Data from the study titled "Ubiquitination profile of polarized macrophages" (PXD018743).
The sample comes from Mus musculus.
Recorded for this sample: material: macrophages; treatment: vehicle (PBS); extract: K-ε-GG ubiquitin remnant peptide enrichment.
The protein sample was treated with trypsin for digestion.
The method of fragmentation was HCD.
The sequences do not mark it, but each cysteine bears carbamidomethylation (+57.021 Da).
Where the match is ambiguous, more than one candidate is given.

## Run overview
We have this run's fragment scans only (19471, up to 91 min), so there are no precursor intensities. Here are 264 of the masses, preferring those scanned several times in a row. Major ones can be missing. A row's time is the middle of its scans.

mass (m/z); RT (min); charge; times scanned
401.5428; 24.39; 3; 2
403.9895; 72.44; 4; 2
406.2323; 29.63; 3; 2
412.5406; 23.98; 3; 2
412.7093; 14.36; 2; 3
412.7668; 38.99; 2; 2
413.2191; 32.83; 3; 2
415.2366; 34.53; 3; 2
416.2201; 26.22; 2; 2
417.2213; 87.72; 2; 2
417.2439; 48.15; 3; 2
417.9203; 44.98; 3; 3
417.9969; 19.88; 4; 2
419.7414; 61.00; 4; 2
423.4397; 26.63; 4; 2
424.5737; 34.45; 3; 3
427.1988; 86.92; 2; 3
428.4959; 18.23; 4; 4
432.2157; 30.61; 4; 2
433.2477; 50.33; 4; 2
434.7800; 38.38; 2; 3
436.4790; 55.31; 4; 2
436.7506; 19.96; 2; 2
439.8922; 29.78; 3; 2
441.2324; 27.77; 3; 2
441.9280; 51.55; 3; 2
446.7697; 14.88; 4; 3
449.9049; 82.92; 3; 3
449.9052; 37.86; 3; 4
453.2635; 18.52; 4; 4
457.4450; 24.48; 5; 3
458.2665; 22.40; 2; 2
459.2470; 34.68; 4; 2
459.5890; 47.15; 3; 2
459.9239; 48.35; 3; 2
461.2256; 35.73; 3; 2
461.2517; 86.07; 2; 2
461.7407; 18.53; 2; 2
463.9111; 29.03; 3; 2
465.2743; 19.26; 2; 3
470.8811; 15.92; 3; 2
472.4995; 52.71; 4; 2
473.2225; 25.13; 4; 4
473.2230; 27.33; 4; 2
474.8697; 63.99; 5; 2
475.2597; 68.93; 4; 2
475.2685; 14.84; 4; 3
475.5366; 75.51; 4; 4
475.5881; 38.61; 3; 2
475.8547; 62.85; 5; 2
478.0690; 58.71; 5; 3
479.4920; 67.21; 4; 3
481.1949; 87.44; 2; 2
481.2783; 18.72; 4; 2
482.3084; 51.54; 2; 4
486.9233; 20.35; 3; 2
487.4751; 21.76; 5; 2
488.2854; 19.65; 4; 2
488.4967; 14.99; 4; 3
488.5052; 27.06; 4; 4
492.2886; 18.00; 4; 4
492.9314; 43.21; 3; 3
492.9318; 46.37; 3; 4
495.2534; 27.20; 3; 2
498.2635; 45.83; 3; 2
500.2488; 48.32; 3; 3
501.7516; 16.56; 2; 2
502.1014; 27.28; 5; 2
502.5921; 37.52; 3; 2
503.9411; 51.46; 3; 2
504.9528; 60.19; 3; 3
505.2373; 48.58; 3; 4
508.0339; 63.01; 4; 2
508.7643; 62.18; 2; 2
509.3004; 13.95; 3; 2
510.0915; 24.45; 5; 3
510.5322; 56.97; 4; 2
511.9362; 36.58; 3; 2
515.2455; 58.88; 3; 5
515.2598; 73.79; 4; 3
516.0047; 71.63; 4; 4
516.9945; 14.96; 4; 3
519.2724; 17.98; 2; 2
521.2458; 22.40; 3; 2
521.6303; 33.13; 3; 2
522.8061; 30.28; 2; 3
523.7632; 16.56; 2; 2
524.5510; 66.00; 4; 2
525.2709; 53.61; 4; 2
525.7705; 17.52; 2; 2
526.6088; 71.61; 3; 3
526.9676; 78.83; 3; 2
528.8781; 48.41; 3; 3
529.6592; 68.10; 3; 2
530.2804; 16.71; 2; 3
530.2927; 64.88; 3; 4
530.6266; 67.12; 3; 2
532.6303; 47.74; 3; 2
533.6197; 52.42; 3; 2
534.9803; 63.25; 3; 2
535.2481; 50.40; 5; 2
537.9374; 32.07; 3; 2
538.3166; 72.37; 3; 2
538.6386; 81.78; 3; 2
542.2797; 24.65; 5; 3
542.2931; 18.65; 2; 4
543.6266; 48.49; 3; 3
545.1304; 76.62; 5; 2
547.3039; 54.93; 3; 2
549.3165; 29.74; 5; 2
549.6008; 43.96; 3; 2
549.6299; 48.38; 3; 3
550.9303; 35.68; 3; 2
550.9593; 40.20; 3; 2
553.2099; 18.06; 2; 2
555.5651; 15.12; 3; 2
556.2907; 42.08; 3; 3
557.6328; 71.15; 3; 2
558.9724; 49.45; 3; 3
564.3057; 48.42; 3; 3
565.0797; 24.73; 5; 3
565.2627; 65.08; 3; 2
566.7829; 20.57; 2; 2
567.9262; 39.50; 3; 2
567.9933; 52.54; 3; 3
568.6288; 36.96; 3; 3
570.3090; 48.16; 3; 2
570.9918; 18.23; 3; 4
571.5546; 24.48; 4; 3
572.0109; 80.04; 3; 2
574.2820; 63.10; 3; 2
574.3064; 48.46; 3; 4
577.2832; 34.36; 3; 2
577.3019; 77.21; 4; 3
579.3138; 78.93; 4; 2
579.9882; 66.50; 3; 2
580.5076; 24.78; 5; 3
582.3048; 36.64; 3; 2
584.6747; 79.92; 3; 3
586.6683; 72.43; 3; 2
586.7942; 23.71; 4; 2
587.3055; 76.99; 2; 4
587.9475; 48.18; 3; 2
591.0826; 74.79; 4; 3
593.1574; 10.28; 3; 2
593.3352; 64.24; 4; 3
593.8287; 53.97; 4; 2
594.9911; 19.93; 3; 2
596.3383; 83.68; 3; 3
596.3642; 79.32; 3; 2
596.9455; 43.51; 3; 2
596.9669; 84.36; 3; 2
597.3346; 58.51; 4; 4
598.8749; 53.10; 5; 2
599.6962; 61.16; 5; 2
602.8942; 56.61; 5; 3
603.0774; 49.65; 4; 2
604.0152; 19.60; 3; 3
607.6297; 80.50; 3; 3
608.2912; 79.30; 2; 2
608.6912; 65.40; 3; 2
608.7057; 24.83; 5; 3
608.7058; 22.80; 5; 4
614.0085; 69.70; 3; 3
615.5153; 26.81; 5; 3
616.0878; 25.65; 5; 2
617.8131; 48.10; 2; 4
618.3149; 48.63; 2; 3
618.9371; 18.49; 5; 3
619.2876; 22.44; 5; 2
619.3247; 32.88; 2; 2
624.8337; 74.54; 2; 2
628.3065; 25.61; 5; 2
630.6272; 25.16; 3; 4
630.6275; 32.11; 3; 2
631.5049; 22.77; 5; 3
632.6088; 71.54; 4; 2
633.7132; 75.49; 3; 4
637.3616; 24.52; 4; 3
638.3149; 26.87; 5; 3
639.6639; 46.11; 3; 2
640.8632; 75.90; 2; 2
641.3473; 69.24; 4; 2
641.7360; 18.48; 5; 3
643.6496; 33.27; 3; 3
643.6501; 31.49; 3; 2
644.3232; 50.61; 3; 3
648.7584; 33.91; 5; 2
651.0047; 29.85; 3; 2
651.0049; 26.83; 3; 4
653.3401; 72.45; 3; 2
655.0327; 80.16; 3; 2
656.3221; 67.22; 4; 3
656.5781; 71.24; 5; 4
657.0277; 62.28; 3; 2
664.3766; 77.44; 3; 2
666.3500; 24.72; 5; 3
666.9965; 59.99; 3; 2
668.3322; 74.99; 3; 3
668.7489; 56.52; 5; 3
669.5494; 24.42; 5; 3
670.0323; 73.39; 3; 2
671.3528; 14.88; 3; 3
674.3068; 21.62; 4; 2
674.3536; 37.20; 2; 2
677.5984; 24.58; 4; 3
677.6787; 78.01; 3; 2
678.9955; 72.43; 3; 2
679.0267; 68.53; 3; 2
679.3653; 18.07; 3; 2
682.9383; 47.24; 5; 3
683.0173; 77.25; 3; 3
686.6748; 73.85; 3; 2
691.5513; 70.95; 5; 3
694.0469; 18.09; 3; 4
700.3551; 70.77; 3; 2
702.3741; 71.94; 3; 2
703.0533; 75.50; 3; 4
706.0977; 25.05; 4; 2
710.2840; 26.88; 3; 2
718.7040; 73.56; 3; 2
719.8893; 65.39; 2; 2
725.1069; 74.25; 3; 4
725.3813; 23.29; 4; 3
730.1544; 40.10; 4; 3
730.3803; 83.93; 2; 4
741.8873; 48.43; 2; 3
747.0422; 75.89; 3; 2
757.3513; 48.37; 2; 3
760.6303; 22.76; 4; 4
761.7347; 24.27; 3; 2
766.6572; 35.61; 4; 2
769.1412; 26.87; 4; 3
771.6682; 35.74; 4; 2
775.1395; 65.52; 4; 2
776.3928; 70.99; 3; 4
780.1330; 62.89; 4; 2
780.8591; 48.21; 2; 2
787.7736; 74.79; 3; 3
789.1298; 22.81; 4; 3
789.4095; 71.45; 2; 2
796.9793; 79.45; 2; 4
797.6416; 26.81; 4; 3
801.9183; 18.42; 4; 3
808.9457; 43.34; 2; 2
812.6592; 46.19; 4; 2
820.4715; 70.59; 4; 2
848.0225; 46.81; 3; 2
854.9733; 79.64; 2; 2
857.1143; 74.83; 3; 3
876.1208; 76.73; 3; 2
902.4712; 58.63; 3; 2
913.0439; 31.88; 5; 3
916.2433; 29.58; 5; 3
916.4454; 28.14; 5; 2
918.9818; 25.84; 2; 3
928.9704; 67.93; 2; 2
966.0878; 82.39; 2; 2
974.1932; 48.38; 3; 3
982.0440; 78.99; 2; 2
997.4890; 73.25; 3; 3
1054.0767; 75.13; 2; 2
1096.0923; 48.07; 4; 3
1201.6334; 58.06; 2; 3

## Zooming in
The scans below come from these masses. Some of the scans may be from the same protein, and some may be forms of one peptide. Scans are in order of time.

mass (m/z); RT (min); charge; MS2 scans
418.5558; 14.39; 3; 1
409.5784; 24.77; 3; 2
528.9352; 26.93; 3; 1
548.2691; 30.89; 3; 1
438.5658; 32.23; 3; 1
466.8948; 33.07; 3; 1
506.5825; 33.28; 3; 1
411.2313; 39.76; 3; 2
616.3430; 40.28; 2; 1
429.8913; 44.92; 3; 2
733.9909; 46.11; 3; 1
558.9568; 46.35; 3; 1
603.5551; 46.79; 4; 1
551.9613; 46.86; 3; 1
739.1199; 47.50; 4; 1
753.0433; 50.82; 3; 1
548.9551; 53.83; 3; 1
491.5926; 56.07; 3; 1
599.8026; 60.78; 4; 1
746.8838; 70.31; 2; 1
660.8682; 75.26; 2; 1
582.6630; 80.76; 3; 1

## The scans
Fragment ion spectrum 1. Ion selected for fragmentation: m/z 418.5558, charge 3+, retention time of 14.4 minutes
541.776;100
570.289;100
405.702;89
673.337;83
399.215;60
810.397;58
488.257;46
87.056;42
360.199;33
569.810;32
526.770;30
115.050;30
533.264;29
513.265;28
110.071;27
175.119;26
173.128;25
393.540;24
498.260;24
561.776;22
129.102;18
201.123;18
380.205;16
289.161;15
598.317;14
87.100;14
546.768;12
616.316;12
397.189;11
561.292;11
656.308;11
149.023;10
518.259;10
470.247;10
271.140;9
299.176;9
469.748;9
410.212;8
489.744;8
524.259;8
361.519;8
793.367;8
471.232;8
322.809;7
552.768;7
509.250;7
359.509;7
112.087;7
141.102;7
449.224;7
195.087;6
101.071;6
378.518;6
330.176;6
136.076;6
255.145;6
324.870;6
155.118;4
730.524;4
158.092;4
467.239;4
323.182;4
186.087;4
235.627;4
Peptide: LSK[+114.0429]HGQQANR with an M+1 precursor (secure, 99%)
Fragment matches:
mz,ion
175.119,y1
289.161,y2
360.199,y3
488.257,y4
616.316,y5
673.337,y6
810.397,y7
405.702,y7(2+)
526.770,y8(2+)
570.289,y9(2+)
201.123,b2
158.092,y1-17
470.247,y4-18
471.232,y4-17
656.308,y6-17
793.367,y7-17
397.189,y7-17(2+)
518.259,y8-17(2+)
561.776,y9-17(2+)
173.128,a2
186.087,internal GQ
195.087,internal HG
330.176,internal SK[+114.0429]
380.205,internal K[+114.0429]H
449.224,internal SK[+114.0429]H-18
467.239,internal SK[+114.0429]H
524.259,internal SK[+114.0429]HG
87.056,imm N
101.071,imm Q
110.071,imm H
112.087,imm R-17

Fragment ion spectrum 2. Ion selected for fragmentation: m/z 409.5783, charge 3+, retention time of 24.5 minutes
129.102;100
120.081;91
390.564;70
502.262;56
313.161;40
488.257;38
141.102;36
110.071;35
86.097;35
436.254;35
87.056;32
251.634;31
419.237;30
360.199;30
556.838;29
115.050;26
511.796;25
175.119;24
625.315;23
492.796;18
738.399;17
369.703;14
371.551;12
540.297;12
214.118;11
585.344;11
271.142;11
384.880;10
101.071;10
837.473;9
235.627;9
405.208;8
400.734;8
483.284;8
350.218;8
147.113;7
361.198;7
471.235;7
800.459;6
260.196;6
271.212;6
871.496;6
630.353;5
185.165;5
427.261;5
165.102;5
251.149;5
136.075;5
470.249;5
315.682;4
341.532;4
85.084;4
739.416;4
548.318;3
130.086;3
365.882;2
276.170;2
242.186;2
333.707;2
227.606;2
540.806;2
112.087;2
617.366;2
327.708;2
Peptide: K[+114.0429]LAGLKPTER (secure, 99%)
Fragment matches:
mz,ion
175.119,y1
405.208,y3
502.262,y4
251.634,y4(2+)
630.353,y5
315.682,y5(2+)
800.459,y7
400.734,y7(2+)
871.496,y8
436.254,y8(2+)
492.796,y9(2+)
427.261,b3
86.097,imm L/I
112.087,imm R-17

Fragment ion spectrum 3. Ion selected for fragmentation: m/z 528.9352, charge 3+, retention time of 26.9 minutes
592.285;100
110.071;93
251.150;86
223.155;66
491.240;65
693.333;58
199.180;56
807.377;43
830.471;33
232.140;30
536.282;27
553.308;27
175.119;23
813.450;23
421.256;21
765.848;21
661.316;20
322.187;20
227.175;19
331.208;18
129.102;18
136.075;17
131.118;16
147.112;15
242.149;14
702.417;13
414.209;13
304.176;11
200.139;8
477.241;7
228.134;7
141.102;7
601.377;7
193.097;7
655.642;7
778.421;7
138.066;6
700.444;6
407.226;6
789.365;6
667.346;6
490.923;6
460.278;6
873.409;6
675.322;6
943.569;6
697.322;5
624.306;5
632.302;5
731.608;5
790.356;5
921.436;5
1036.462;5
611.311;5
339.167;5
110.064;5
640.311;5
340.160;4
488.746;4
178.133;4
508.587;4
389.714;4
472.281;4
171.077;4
Peptide: HLAVDK[+114.0429]NTTCVGR (secure, 99%)
Fragment matches:
mz,ion
175.119,y1
232.140,y2
331.208,y3
491.240,y4
592.285,y5
693.333,y6
807.377,y7
251.150,b2
322.187,b3
421.256,b4
536.282,b5
778.421,b6
389.714,b6(2+)
675.322,y6-18
789.365,y7-18
790.356,y7-17
304.176,b3-18
488.746,b8-17(2+)
223.155,a2
110.071,imm H

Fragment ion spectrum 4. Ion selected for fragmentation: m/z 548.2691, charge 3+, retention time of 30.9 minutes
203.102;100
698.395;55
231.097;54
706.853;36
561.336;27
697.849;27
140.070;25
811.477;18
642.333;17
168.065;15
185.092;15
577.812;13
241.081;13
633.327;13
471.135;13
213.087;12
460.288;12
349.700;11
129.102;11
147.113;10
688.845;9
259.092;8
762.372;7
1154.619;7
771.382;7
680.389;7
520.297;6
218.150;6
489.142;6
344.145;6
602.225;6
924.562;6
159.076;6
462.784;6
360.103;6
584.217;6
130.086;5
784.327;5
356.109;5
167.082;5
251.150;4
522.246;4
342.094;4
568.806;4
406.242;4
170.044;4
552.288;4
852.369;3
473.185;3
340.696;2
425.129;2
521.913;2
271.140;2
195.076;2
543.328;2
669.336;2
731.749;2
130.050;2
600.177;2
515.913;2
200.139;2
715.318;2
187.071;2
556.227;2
Peptide: TEEEDDLIHTK[+114.0429]AK (secure, 99%)
Fragment matches:
mz,ion
147.113,y1
218.150,y2
460.288,y3
561.336,y4
698.395,y5
349.700,y5(2+)
811.477,y6
406.242,y6(2+)
924.562,y7
462.784,y7(2+)
520.297,y8(2+)
1154.619,y9
577.812,y9(2+)
642.333,y10(2+)
706.853,y11(2+)
771.382,y12(2+)
231.097,b2
129.102,y1-18
130.086,y1-17
200.139,y2-18
543.328,y4-18
680.389,y5-18
340.696,y5-18(2+)
568.806,y9-18(2+)
633.327,y10-18(2+)
697.849,y11-18(2+)
762.372,y12-18(2+)
213.087,b2-18
203.102,a2
241.081,internal EE-18
251.150,internal IH
259.092,internal EE
342.094,internal EDD-18
344.145,internal DDL
360.103,internal EDD
473.185,internal EDDL
552.288,internal HTK[+114.0429]A

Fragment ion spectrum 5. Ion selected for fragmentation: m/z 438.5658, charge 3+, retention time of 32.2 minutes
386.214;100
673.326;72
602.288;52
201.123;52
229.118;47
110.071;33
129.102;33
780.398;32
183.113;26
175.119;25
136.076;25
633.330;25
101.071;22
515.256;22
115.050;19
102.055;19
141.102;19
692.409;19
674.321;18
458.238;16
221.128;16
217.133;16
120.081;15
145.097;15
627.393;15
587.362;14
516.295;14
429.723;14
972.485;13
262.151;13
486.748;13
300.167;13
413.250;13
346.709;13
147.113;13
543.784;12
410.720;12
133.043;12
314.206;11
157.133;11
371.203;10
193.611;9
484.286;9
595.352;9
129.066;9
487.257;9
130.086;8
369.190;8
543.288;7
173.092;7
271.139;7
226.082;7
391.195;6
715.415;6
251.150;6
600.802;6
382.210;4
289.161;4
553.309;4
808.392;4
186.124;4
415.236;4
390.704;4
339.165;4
Peptide: IDLGK[+114.0429]ASEPNR (secure, 99%)
Fragment matches:
mz,ion
175.119,y1
289.161,y2
386.214,y3
193.611,y3(2+)
515.256,y4
602.288,y5
673.326,y6
458.238,y7(2+)
972.485,y8
486.748,y8(2+)
543.288,y9(2+)
600.802,y10(2+)
229.118,b2
369.190,y3-17
201.123,a2
314.206,a3
300.167,internal GK[+114.0429]
371.203,internal GK[+114.0429]A
413.250,internal LGK[+114.0429]
484.286,internal LGK[+114.0429]A
102.055,imm E

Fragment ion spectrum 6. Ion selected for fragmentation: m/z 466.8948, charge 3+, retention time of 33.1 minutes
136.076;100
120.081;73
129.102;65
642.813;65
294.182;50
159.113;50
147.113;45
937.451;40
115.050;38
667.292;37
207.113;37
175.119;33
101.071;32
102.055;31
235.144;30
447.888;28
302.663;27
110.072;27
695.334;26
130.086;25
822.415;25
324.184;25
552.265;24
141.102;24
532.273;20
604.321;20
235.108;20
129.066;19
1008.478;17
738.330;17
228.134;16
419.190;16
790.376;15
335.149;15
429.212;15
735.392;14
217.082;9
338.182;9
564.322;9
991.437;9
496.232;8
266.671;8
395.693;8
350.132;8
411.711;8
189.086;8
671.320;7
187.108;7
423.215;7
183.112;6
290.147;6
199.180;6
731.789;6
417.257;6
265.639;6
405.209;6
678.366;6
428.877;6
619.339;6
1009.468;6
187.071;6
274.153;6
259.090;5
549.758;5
Peptide: GAVYADSGNFK[+114.0429]R (secure, 99%)
Fragment matches:
mz,ion
175.119,y1
417.257,y2
564.322,y3
678.366,y4
735.392,y5
822.415,y6
411.711,y6(2+)
937.451,y7
1008.478,y8
671.320,y11(2+)
447.888,y11(3+)
129.066,b2
228.134,b3
274.153,y3-17(2+)
496.232,y8-17(2+)
101.071,a2
350.132,internal YAD
405.209,internal AVYA
120.081,imm F
136.076,imm Y

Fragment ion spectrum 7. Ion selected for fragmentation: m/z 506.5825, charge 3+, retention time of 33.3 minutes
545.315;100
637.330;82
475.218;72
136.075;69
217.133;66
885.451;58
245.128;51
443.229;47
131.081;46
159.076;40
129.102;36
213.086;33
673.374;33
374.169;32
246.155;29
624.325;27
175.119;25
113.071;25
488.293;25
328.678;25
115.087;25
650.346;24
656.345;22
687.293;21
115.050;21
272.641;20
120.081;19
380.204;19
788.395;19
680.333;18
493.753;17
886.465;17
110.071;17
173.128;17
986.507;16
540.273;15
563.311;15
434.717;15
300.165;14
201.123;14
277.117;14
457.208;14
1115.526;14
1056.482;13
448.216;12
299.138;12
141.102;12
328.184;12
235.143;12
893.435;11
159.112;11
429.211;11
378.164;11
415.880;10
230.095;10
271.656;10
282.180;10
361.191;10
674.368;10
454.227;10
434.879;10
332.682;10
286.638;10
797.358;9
Peptide: GTPFETPDQGK[+114.0429]AR (secure, 99%)
Fragment matches:
mz,ion
175.119,y1
246.155,y2
488.293,y3
545.315,y4
673.374,y5
788.395,y6
885.451,y7
443.229,y7(2+)
986.507,y8
493.753,y8(2+)
680.333,y11(2+)
159.076,b2
656.345,y5-17
328.678,y5-17(2+)
434.717,y7-17(2+)
131.081,a2
374.169,internal PFE
378.164,internal FET
475.218,internal TPFE
687.293,internal PFETPD
120.081,imm F

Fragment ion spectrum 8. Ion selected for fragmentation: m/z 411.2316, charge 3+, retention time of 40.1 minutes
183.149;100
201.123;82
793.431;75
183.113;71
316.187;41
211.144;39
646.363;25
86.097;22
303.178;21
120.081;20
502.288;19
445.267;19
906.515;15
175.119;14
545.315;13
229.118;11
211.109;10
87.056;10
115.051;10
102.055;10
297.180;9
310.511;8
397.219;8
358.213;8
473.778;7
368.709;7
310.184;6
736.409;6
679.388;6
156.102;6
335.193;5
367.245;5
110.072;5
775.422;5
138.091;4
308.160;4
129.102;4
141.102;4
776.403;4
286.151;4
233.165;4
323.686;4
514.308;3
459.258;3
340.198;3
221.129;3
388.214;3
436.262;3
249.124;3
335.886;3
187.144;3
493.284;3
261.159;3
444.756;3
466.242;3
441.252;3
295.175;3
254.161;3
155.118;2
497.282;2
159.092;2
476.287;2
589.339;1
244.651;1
Peptide: EVPIFTK[+114.0429]QR (secure, 99%)
Fragment matches:
mz,ion
175.119,y1
303.178,y2
545.315,y3
646.363,y4
323.686,y4(2+)
793.431,y5
397.219,y5(2+)
906.515,y6
502.288,y7(2+)
335.193,y7(3+)
229.118,b2
286.151,y2-17
775.422,y5-18
776.403,y5-17
388.214,y5-18(2+)
444.756,y6-18(2+)
493.284,y7-18(2+)
211.109,b2-18
308.160,b3-18
102.055,a1
201.123,a2
183.149,internal PI-28
211.144,internal PI
221.129,internal FT-28
233.165,internal IF-28
249.124,internal FT
261.159,internal IF
358.213,internal PIF
459.258,internal PIFT
86.097,imm L/I
120.081,imm F

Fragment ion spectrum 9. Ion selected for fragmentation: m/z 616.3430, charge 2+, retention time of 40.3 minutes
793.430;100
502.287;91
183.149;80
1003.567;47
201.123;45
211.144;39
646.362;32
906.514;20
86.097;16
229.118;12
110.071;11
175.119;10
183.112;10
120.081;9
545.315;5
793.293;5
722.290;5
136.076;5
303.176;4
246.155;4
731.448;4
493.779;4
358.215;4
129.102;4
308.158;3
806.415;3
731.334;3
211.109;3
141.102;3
Same neutral mass as scan 8, at another charge and at about the same time. The peaks in common include scan 8's b2, y1, y2, y3, y4, y5, y6 and y7(2+).
Peptide: EVPIFTK[+114.0429]QR (secure, 99%)
Fragment matches:
mz,ion
175.119,y1
303.176,y2
545.315,y3
646.362,y4
793.430,y5
906.514,y6
1003.567,y7
502.287,y7(2+)
229.118,b2
211.109,b2-18
308.158,b3-18
201.123,a2
183.149,internal PI-28
211.144,internal PI
358.215,internal PIF
86.097,imm L/I
120.081,imm F

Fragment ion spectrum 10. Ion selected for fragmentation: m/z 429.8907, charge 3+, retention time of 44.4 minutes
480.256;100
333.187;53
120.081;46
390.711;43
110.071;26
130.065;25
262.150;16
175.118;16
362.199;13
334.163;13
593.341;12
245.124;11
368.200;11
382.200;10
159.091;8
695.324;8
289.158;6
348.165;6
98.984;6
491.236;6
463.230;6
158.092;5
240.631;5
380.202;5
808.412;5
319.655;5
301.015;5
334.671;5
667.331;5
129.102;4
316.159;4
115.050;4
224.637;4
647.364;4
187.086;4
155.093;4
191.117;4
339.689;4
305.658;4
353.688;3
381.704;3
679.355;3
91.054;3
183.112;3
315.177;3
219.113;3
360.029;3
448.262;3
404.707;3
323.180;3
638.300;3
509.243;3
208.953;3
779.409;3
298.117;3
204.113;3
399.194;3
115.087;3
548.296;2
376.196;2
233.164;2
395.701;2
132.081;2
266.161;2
Peptide: HK[+114.0429]EWLFASR (secure, 99%)
Fragment matches:
mz,ion
175.118,y1
262.150,y2
333.187,y3
480.256,y4
240.631,y4(2+)
593.341,y5
779.409,y6
380.202,b2
509.243,b3
695.324,b4
348.165,b4(2+)
808.412,b5
404.707,b5(2+)
158.092,y1-17
245.124,y2-17
315.177,y3-18
316.159,y3-17
463.230,y4-17
381.704,y6-17(2+)
491.236,b3-18
395.701,b5-18(2+)
667.331,a4
191.117,internal FA-28
219.113,internal FA
110.071,imm H
120.081,imm F
159.091,imm W

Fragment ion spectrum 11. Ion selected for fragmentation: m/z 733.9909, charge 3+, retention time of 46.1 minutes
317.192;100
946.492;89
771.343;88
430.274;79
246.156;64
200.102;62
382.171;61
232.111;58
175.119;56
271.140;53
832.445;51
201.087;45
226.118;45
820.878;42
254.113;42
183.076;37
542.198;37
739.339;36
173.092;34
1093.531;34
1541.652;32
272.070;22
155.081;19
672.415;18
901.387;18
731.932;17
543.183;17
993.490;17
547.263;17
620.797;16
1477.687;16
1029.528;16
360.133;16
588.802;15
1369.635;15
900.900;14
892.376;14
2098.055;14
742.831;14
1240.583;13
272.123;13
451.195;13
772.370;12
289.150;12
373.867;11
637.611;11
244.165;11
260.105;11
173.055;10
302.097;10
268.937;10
Peptide: EAAQCVGDEFM[+15.9949]NCK[+114.0429]LAAR (secure, 99%)
Fragment matches:
mz,ion
175.119,y1
246.156,y2
317.192,y3
430.274,y4
672.415,y5
832.445,y6
946.492,y7
1093.531,y8
547.263,y8(2+)
1240.583,y9
620.797,y9(2+)
1369.635,y10
742.831,y11(2+)
771.343,y12(2+)
820.878,y13(2+)
900.900,y14(2+)
201.087,b2
272.123,b3
1029.528,y8-64
588.802,y9-64(2+)
1477.687,y12-64
892.376,y14-17(2+)
183.076,b2-18
254.113,b3-18
382.171,b4-18
542.198,b5-18
543.183,b5-17
173.092,a2
173.055,internal GD
200.102,internal AQ
232.111,internal CV-28
260.105,internal CV
271.140,internal AAQ
302.097,internal GDE
360.133,internal AQC

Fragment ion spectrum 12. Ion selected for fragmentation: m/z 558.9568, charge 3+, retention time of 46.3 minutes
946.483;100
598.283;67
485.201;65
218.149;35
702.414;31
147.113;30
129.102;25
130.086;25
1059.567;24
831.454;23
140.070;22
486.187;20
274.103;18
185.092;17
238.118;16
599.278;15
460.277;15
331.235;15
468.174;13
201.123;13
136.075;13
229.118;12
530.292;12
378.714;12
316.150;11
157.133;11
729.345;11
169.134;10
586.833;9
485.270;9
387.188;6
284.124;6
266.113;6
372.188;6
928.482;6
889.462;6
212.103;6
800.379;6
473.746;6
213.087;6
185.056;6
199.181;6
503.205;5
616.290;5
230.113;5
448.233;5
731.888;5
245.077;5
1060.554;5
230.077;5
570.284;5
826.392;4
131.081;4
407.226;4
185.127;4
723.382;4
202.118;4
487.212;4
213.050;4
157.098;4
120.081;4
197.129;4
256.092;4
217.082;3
Peptide: QTASDLLDEK[+114.0429]EIAK (secure, 99%)
Fragment matches:
mz,ion
147.113,y1
218.149,y2
331.235,y3
460.277,y4
702.414,y5
831.454,y6
946.483,y7
473.746,y7(2+)
1059.567,y8
530.292,y8(2+)
586.833,y9(2+)
723.382,y12(2+)
230.113,b2
503.205,b5
616.290,b6
129.102,y1-18
130.086,y1-17
201.123,y2-17
407.226,y6-18(2+)
928.482,y7-18
212.103,b2-18
213.087,b2-17
284.124,b3-17
485.201,b5-18
486.187,b5-17
598.283,b6-18
826.392,b8-18
202.118,a2
157.133,internal IA-28
185.127,internal IA
217.082,internal DE-28
229.118,internal DL
245.077,internal DE
256.092,internal ASD-18
274.103,internal ASD
316.150,internal SDL
372.188,internal EK[+114.0429]
387.188,internal ASDL
485.270,internal K[+114.0429]EI
487.212,internal DEK[+114.0429]

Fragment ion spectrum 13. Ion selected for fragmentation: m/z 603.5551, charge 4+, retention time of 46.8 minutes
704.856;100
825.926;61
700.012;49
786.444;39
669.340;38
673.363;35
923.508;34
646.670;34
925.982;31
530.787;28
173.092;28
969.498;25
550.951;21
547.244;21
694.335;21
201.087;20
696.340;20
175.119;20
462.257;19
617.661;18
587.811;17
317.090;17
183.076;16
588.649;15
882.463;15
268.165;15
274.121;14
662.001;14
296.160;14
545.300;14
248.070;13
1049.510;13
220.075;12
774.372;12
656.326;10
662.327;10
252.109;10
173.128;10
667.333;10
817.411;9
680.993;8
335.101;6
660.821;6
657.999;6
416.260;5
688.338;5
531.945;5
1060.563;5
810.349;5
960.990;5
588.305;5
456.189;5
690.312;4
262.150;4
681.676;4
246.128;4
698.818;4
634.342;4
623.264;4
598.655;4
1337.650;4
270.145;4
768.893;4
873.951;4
Peptide: EAICSSLK[+114.0429]AYNHHIQELQR (secure, 99%)
Fragment matches:
mz,ion
175.119,y1
416.260,y3
545.300,y4
673.363,y5
786.444,y6
923.508,y7
462.257,y7(2+)
1060.563,y8
530.787,y8(2+)
587.811,y9(2+)
669.340,y10(2+)
704.856,y11(2+)
825.926,y12(2+)
550.951,y12(3+)
882.463,y13(2+)
588.649,y13(3+)
925.982,y14(2+)
617.661,y14(3+)
969.498,y15(2+)
646.670,y15(3+)
1049.510,y16(2+)
700.012,y16(3+)
201.087,b2
656.326,y5-17
660.821,y10-17(2+)
696.340,y11-17(2+)
817.411,y12-17(2+)
873.951,y13-17(2+)
960.990,y15-17(2+)
183.076,b2-18
296.160,b3-18
456.189,b4-18
173.092,a2
220.075,internal CS-28
246.128,internal IC-28
248.070,internal CS
252.109,internal NH
274.121,internal IC
317.090,internal CSS-18
335.101,internal CSS

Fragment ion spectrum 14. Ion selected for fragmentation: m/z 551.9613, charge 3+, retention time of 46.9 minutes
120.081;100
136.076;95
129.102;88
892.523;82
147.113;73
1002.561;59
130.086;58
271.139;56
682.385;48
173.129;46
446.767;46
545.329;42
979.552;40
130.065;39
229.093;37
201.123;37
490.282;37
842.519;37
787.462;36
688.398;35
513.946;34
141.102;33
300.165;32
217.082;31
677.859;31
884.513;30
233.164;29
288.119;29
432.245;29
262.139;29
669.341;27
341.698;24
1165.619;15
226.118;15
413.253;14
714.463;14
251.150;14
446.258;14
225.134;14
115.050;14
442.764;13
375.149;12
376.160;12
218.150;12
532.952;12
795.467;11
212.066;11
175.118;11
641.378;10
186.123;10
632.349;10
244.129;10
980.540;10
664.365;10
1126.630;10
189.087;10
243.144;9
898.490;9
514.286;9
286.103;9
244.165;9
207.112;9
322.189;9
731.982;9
Peptide: GK[+114.0429]NNFSPLHLAVDK (secure, 99%)
Fragment matches:
mz,ion
147.113,y1
262.139,y2
432.245,y4
545.329,y5
682.385,y6
341.698,y6(2+)
795.467,y7
892.523,y8
446.767,y8(2+)
979.552,y9
490.282,y9(2+)
1126.630,y10
677.859,y12(2+)
532.952,y13(3+)
300.165,b2
129.102,y1-18
130.086,y1-17
244.129,y2-18
669.341,y12-17(2+)
229.093,internal NN
251.150,internal LH
322.189,internal HLA
376.160,internal NNF
120.081,imm F

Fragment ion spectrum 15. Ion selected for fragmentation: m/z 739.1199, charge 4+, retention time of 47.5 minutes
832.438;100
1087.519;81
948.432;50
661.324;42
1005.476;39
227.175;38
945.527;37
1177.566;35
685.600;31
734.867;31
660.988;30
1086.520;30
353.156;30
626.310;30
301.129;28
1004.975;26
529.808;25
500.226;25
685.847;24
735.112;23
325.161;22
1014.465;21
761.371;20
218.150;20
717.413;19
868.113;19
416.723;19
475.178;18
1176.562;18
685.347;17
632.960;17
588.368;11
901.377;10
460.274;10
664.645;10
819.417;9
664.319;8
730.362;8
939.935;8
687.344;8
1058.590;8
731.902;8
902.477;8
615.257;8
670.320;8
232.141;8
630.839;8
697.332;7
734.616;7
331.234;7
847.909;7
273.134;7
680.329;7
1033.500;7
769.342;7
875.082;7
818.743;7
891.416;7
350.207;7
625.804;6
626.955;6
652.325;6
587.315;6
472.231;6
Compared with scan 12, the neutral mass is about 1278.60 Da heavier. Shared peaks include scan 12's y2, y3 and y4.
Peptide: SGAHFDATNLHK[+114.0429]QTASDLLDEKEIAK (secure, 99%)
Fragment matches:
mz,ion
218.150,y2
331.234,y3
460.274,y4
588.368,y5
717.413,y6
832.438,y7
416.723,y7(2+)
945.527,y8
529.808,y9(2+)
587.315,y10(2+)
630.839,y11(2+)
818.743,y21(3+)
685.347,y23(4+)
353.156,b4
500.226,b5
615.257,b6
901.377,b9
1014.465,b10
697.332,b12(2+)
761.371,b13(2+)
948.432,b17(2+)
1004.975,b18(2+)
670.320,b18(3+)
875.082,b23(3+)
350.207,y6-18(2+)
325.161,a4
472.231,a5
734.616,parent-18(4+)
734.867,parent-17(4+)
227.175,internal LL
685.600,y23(4+) isotope
685.847,y23(4+) 2nd isotope
735.112,parent-17(4+) isotope
1005.476,b18(2+) isotope

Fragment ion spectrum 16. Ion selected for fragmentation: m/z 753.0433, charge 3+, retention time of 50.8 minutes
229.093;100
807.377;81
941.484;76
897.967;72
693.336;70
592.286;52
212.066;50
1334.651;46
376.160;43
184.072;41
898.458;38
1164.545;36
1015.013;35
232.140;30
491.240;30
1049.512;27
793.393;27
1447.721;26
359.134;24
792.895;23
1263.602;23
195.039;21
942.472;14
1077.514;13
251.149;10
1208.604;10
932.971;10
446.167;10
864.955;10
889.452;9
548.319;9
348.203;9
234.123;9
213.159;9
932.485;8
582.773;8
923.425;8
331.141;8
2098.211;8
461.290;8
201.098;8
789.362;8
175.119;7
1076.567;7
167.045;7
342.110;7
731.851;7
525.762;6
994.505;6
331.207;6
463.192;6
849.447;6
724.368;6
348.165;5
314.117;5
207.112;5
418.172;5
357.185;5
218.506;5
Relative to scan 3, the neutral mass is about 672.32 Da heavier. The peaks in common include scan 3's y1, y2, y3, y4, y5, y6 and y7. Moved by the same mass: that scan's b3 to 994.505 (b9 here), b5 to 1208.604 (b11 here).
Peptide: NNFSPLHLAVDK[+114.0429]NTTCVGR (secure, 99%)
Fragment matches:
mz,ion
175.119,y1
232.140,y2
331.207,y3
491.240,y4
592.286,y5
693.336,y6
807.377,y7
1049.512,y8
1164.545,y9
582.773,y9(2+)
1263.602,y10
1334.651,y11
1447.721,y12
724.368,y12(2+)
792.895,y13(2+)
849.447,y14(2+)
897.967,y15(2+)
941.484,y16(2+)
1015.013,y17(2+)
229.093,b2
376.160,b3
463.192,b4
994.505,b9
1208.604,b11
789.362,y7-18
889.452,y15-17(2+)
932.485,y16-18(2+)
932.971,y16-17(2+)
212.066,b2-17
359.134,b3-17
446.167,b4-17
1076.567,b10-17
201.098,a2
348.165,a3
251.149,internal LH
348.203,internal PLH
357.185,internal K[+114.0429]N
418.172,internal TCVG
461.290,internal PLHL
793.393,y13(2+) isotope

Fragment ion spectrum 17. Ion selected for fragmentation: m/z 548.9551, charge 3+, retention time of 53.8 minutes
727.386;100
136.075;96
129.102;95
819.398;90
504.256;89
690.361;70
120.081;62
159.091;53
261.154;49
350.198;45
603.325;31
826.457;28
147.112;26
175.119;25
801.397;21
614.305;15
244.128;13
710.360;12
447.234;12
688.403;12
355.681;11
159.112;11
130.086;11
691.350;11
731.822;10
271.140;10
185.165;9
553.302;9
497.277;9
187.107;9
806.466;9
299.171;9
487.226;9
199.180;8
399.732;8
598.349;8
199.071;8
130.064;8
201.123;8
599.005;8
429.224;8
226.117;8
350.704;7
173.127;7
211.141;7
Peptide: WK[+114.0429]GQLVESVGWNK (secure, 99%)
Fragment matches:
mz,ion
147.112,y1
261.154,y2
447.234,y3
504.256,y4
603.325,y5
690.361,y6
819.398,y7
429.224,b2
614.305,b4
727.386,b5
826.457,b6
129.102,y1-18
130.086,y1-17
244.128,y2-17
487.226,y4-17
710.360,b5-17
355.681,b5-17(2+)
159.112,internal SV-28
187.107,internal SV
299.171,internal GQL
159.091,imm W

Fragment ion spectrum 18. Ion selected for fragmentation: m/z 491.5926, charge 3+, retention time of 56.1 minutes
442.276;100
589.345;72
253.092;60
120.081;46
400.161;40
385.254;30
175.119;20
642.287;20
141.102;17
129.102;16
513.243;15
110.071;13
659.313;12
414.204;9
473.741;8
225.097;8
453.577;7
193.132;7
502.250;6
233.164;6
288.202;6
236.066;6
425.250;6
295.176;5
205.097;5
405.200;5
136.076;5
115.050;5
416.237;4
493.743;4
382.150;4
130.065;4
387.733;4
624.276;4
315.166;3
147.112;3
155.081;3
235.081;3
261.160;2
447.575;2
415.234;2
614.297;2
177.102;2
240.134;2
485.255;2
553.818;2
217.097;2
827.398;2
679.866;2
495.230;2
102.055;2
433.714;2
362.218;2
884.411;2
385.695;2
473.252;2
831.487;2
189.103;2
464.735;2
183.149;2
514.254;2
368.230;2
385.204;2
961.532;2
Peptide: DHFLEK[+114.0429]FGPLR (secure, 99%)
Fragment matches:
mz,ion
175.119,y1
288.202,y2
385.254,y3
193.132,y3(2+)
442.276,y4
589.345,y5
295.176,y5(2+)
831.487,y6
253.092,b2
400.161,b3
513.243,b4
642.287,b5
368.230,y3-17
425.250,y4-17
235.081,b2-18
382.150,b3-18
495.230,b4-18
624.276,b5-18
433.714,b6-18(2+)
225.097,a2
155.081,internal GP
177.102,internal FG-28
205.097,internal FG
233.164,internal FL-28
261.160,internal FL
415.234,internal FGPL
102.055,imm E
110.071,imm H
120.081,imm F

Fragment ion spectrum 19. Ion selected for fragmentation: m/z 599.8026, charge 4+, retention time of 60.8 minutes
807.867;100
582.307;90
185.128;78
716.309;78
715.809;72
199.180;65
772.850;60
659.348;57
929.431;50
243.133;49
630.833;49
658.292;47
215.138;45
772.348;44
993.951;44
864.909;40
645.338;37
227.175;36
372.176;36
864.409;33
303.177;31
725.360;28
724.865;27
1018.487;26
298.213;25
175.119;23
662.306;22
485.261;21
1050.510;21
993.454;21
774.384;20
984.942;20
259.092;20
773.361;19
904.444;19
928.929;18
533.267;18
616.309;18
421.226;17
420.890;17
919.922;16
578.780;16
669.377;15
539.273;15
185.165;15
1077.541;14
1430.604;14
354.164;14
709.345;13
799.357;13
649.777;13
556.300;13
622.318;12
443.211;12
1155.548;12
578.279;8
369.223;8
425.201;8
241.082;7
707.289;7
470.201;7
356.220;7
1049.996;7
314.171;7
Peptide: ALILEEIAIDCHNK[+114.0429]ETEQR (secure, 99%)
Fragment matches:
mz,ion
175.119,y1
303.177,y2
533.267,y4
662.306,y5
904.444,y6
1018.487,y7
1155.548,y8
578.279,y8(2+)
658.292,y9(2+)
1430.604,y10
715.809,y10(2+)
772.348,y11(2+)
807.867,y12(2+)
864.409,y13(2+)
928.929,y14(2+)
993.454,y15(2+)
1049.996,y16(2+)
185.128,b2
298.213,b3
669.377,b6
649.777,y9-17(2+)
707.289,y10-17(2+)
799.357,y12-17(2+)
919.922,y14-18(2+)
984.942,y15-17(2+)
314.171,internal EIA
354.164,internal LEE-18
372.176,internal LEE
443.211,internal EEIA
485.261,internal ILEE
716.309,y10(2+) isotope
772.850,y11(2+) isotope
864.909,y13(2+) isotope
993.951,y15(2+) isotope

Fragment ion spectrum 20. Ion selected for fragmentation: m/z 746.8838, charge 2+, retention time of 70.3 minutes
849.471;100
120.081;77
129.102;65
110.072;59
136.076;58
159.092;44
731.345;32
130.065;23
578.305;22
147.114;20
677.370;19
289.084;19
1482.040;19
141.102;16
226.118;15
Peptide: [+42.0106]-MDLK[+114.0429]TAVFNAAR (probable, 90%)
Fragment matches:
mz,ion
578.305,y5
677.370,y6
849.471,y8
289.084,b2
120.081,imm F

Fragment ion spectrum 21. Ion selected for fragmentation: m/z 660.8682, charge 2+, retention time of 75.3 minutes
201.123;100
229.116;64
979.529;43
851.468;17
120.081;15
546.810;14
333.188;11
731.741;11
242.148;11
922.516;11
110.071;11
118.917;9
Peptide: DLLGALK[+114.0429]YWK (probable, 90%) or DLLGALKYWK[+114.0429] (outside chance, 5%)
These differ only in where the modification sits.
Fragment matches (top candidate):
mz,ion
333.188,y2
851.468,y5
922.516,y6
979.529,y7
546.810,y8(2+)
229.116,b2
201.123,a2
242.148,internal LGA

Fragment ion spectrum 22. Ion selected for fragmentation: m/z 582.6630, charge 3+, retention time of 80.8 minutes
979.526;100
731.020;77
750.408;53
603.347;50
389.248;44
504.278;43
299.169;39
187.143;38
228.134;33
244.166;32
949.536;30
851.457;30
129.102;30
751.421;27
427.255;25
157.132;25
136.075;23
Peptide: INALELLGATFVDK[+114.0429]K (secure, 98%)
Fragment matches:
mz,ion
389.248,y2
504.278,y3
603.347,y4
750.408,y5
851.457,y6
979.526,y8
228.134,b2
299.169,b3
129.102,y1-18
751.421,y13-17(2+)
427.255,internal ALEL

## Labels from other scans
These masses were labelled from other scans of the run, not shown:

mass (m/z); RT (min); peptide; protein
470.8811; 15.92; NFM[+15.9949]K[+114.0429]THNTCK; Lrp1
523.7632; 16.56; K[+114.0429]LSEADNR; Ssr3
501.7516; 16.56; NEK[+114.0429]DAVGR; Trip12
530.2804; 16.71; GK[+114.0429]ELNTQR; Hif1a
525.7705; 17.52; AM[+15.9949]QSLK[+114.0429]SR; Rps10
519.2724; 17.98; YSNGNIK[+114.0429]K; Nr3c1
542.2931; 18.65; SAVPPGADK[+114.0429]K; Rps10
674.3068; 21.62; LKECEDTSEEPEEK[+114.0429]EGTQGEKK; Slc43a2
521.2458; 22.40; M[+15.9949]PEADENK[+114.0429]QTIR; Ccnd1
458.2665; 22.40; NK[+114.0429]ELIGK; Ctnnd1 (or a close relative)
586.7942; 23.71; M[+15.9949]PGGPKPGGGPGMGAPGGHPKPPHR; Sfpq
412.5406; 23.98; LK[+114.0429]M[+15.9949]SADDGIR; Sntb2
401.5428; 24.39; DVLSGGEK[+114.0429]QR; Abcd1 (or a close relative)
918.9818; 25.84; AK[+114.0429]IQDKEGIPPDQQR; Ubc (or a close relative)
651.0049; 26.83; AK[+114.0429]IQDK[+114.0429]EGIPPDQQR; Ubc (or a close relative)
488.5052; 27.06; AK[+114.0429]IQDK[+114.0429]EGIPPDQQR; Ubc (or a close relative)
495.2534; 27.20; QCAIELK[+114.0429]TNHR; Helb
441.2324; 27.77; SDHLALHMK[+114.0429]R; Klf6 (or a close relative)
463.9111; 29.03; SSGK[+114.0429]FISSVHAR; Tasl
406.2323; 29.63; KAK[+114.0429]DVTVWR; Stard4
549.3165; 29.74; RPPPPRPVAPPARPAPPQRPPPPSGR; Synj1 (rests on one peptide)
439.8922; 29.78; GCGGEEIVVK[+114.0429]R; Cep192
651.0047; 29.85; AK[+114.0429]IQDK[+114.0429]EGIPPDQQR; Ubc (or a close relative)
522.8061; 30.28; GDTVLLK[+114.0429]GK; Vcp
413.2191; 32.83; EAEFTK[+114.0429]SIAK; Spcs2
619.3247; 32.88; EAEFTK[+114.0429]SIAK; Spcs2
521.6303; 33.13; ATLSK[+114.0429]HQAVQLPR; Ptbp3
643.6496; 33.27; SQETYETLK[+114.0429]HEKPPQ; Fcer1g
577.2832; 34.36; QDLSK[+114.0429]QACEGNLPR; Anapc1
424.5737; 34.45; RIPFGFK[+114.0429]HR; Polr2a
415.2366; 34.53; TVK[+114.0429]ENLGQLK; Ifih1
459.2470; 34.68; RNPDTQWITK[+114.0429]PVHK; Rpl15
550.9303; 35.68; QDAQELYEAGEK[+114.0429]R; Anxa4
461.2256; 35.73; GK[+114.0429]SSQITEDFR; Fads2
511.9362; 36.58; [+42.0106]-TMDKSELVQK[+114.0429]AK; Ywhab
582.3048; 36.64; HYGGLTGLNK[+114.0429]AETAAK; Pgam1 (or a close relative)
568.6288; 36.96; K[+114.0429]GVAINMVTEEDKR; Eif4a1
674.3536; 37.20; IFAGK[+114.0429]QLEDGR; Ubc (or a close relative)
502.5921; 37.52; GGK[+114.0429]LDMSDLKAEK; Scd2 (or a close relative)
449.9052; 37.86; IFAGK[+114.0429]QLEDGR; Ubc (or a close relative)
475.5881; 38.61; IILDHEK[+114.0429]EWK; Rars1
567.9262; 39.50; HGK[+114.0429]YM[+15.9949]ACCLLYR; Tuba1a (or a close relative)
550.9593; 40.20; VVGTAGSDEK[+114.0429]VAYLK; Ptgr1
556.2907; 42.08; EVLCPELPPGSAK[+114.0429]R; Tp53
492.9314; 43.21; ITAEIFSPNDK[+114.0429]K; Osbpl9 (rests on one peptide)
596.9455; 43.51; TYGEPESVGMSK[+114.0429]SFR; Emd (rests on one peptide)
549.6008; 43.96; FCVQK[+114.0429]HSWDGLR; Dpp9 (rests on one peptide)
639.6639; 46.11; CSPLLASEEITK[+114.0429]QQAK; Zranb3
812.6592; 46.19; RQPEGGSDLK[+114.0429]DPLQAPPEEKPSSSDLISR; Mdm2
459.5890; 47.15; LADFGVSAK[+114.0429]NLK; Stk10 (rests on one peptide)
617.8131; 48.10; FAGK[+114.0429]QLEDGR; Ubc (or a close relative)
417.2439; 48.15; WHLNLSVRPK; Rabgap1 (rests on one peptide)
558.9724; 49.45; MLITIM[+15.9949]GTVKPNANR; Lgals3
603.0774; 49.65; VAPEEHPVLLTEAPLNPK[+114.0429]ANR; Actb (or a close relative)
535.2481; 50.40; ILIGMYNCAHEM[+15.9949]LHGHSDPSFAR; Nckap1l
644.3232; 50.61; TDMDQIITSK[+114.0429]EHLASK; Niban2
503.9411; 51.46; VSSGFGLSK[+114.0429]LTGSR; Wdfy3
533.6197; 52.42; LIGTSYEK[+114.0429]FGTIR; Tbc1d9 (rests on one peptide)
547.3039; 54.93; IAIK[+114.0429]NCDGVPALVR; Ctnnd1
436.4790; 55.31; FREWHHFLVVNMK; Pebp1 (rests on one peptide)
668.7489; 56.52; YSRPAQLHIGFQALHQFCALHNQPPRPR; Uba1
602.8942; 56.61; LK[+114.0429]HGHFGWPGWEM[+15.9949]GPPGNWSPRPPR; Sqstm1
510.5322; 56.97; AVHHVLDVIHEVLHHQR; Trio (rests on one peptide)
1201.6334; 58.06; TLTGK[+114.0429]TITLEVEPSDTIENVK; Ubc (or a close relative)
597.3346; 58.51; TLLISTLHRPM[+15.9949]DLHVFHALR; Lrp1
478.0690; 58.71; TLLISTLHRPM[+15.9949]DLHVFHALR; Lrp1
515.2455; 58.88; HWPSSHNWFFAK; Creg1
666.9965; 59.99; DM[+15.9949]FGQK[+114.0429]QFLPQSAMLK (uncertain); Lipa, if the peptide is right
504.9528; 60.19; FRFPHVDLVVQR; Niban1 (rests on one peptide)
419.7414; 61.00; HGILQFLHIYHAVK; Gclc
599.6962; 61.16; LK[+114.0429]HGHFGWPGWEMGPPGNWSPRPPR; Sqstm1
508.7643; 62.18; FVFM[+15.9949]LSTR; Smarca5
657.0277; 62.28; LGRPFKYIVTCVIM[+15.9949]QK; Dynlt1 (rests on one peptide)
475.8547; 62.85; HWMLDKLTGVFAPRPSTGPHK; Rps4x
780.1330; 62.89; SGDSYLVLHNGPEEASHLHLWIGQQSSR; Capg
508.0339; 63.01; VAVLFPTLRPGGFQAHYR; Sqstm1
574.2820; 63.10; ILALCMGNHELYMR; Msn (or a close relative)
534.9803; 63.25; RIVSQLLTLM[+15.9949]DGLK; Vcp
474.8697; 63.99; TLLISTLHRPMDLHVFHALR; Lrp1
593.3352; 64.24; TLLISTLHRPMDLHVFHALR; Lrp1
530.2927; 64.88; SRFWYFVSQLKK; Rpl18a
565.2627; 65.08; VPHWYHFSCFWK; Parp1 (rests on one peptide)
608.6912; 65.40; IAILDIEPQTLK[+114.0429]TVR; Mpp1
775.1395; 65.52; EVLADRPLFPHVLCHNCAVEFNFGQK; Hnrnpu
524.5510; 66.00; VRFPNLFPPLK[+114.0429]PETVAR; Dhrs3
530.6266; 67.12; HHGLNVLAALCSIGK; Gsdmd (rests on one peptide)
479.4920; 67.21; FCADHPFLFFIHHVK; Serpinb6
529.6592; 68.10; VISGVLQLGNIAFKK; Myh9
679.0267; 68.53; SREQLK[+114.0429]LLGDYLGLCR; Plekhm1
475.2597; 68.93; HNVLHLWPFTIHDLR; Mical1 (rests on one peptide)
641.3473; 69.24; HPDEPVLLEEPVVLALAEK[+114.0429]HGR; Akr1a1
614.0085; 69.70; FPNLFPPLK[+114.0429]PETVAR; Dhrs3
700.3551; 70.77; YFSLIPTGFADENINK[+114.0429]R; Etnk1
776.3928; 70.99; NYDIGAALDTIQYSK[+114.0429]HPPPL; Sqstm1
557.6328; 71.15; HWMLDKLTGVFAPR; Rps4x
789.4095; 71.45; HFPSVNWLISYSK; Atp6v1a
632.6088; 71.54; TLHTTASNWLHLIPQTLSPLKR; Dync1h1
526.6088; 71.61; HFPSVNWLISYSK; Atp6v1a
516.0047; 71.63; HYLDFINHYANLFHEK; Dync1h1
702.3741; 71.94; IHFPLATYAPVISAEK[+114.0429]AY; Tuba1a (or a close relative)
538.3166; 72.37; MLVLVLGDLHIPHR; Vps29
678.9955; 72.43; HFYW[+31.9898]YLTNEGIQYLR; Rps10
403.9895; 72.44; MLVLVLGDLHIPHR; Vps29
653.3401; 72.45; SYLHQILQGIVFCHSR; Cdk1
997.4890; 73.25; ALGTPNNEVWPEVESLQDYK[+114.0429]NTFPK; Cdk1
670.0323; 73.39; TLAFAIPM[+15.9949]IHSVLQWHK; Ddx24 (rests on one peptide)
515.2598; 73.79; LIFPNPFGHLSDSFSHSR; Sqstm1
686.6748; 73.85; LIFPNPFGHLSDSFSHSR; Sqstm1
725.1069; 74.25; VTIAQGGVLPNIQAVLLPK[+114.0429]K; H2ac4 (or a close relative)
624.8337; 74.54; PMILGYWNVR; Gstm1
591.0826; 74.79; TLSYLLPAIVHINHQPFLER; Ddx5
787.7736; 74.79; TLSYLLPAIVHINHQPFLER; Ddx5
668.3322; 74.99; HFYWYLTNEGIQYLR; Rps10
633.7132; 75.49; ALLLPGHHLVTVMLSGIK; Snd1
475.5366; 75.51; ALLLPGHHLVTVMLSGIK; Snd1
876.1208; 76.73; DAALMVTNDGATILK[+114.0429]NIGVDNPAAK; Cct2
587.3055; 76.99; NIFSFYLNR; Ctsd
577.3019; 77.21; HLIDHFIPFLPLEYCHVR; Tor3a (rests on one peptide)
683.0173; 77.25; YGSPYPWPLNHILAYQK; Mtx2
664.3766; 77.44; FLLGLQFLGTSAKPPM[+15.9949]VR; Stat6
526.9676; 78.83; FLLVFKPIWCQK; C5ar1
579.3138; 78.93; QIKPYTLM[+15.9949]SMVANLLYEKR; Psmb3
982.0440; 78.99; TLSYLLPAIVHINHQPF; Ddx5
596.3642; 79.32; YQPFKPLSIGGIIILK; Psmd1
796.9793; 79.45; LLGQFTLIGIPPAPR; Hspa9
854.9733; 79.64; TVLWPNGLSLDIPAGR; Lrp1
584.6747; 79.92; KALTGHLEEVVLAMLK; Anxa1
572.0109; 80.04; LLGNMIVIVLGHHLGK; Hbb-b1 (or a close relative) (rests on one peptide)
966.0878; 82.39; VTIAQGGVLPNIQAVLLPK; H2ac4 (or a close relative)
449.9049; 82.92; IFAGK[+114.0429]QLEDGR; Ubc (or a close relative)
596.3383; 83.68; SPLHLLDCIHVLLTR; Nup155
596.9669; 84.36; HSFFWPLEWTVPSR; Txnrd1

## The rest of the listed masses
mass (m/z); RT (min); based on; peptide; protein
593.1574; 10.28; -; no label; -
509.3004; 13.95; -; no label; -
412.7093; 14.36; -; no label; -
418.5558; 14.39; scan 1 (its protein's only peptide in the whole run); LSK[+114.0429]HGQQANR with an M+1 precursor; Appbp2 (rests on one peptide)
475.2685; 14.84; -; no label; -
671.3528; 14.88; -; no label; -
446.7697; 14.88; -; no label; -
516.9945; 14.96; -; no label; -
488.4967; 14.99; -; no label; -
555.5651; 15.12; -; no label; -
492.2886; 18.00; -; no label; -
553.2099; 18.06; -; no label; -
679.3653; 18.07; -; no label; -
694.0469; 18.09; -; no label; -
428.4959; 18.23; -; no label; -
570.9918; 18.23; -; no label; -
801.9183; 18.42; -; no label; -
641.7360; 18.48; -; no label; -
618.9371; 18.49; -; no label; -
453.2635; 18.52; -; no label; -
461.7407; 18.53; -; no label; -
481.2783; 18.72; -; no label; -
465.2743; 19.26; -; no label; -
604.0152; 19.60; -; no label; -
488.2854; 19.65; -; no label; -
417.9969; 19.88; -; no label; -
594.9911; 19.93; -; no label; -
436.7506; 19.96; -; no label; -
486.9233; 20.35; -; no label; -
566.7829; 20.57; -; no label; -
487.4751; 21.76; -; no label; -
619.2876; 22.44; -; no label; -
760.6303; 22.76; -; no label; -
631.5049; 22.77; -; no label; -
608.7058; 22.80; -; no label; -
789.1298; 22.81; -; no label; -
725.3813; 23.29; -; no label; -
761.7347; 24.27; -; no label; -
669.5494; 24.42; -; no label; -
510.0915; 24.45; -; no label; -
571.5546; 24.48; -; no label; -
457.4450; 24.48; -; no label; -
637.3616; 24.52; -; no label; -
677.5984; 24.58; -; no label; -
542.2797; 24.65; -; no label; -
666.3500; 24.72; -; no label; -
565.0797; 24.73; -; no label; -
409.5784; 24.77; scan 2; K[+114.0429]LAGLKPTER; Vps18
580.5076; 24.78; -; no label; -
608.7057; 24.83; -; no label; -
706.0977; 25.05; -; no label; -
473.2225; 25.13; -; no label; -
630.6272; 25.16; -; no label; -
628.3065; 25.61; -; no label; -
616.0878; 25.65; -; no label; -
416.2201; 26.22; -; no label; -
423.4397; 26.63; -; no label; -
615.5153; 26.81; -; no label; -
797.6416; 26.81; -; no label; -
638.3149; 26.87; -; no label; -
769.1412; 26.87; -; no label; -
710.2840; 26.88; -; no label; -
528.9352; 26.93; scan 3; HLAVDK[+114.0429]NTTCVGR; Fem1c
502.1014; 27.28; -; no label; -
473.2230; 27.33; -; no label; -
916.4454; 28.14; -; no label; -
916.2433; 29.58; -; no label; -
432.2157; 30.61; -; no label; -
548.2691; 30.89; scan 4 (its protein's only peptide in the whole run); TEEEDDLIHTK[+114.0429]AK; Crlf2 (rests on one peptide)
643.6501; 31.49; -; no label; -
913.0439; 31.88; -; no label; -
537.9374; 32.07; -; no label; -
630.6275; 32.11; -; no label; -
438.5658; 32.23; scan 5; IDLGK[+114.0429]ASEPNR; Vps18
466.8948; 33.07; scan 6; GAVYADSGNFK[+114.0429]R; Fem1c
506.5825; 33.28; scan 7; GTPFETPDQGK[+114.0429]AR; Ormdl2 (or a close relative)
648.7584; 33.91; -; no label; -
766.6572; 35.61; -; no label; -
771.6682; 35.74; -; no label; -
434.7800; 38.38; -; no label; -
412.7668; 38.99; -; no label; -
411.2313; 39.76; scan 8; EVPIFTK[+114.0429]QR; Vps18
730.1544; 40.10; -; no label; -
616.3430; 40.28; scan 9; EVPIFTK[+114.0429]QR; Vps18
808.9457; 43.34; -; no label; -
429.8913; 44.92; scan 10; HK[+114.0429]EWLFASR; Vps18
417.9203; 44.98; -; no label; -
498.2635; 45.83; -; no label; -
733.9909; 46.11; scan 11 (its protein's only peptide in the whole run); EAAQCVGDEFM[+15.9949]NCK[+114.0429]LAAR; Snx8 (rests on one peptide)
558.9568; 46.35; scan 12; QTASDLLDEK[+114.0429]EIAK; Fem1c
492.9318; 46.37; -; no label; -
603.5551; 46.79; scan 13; EAICSSLK[+114.0429]AYNHHIQELQR; Vps18
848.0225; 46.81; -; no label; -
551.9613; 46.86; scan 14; GK[+114.0429]NNFSPLHLAVDK; Fem1c
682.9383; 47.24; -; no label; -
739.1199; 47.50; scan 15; SGAHFDATNLHK[+114.0429]QTASDLLDEKEIAK; Fem1c
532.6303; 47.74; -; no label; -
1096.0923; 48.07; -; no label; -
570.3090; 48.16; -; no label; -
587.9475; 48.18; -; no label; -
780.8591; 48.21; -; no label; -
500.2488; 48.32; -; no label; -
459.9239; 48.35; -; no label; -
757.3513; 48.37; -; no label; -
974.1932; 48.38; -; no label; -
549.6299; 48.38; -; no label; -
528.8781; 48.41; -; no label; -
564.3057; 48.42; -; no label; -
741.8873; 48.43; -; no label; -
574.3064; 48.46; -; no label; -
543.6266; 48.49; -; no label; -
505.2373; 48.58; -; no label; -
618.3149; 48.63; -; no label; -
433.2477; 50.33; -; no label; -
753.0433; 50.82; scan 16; NNFSPLHLAVDK[+114.0429]NTTCVGR; Fem1c
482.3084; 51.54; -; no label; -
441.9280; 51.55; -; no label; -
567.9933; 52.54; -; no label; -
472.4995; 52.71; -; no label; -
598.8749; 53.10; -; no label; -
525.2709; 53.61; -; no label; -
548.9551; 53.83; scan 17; WK[+114.0429]GQLVESVGWNK; Vps18
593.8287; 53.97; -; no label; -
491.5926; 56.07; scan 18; DHFLEK[+114.0429]FGPLR; Vps18
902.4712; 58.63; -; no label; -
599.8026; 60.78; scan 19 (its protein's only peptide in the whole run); ALILEEIAIDCHNK[+114.0429]ETEQR; Appbp2 (rests on one peptide)
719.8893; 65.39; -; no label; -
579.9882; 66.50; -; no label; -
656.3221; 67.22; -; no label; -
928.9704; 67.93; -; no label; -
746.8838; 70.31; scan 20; [+42.0106]-MDLK[+114.0429]TAVFNAAR; Fem1c
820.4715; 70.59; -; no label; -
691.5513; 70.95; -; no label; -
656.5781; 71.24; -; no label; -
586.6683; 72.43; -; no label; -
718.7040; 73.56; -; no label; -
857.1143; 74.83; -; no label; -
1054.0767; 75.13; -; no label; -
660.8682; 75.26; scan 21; DLLGALK[+114.0429]YWK (site uncertain); Fem1c
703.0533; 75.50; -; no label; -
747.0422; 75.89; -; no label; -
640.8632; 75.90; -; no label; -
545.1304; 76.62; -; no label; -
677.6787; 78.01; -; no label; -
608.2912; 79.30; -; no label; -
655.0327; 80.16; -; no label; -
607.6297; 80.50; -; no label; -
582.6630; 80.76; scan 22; INALELLGATFVDK[+114.0429]K; Fem1c
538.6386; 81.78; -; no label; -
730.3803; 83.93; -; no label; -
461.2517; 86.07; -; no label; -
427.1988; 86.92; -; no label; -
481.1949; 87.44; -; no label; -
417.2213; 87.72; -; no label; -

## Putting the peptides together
- Scans 1 and 19: 2 peptides of Amyloid protein-binding protein 2 (Appbp2, Q9DAX9). These scans cover residues 196-205 and 383-401 of its 585 residues.
- Scans 2, 5, 8, 9, 10, 13, 17 and 18: 7 peptides of Vacuolar protein sorting-associated protein 18 homolog (Vps18, Q8R307). These scans cover residues 40-48, 79-89, 137-149, 357-367, 476-485, 532-540 and 803-821 of its 973 residues.
- Scans 3, 6, 12, 14, 15, 16, 20, 21 and 22: 9 peptides of Protein fem-1 homolog C (Fem1c, Q8CEF1). These scans cover residues 1-12, 245-259, 261-270, 345-356, 479-499 and 550-575 of its 617 residues.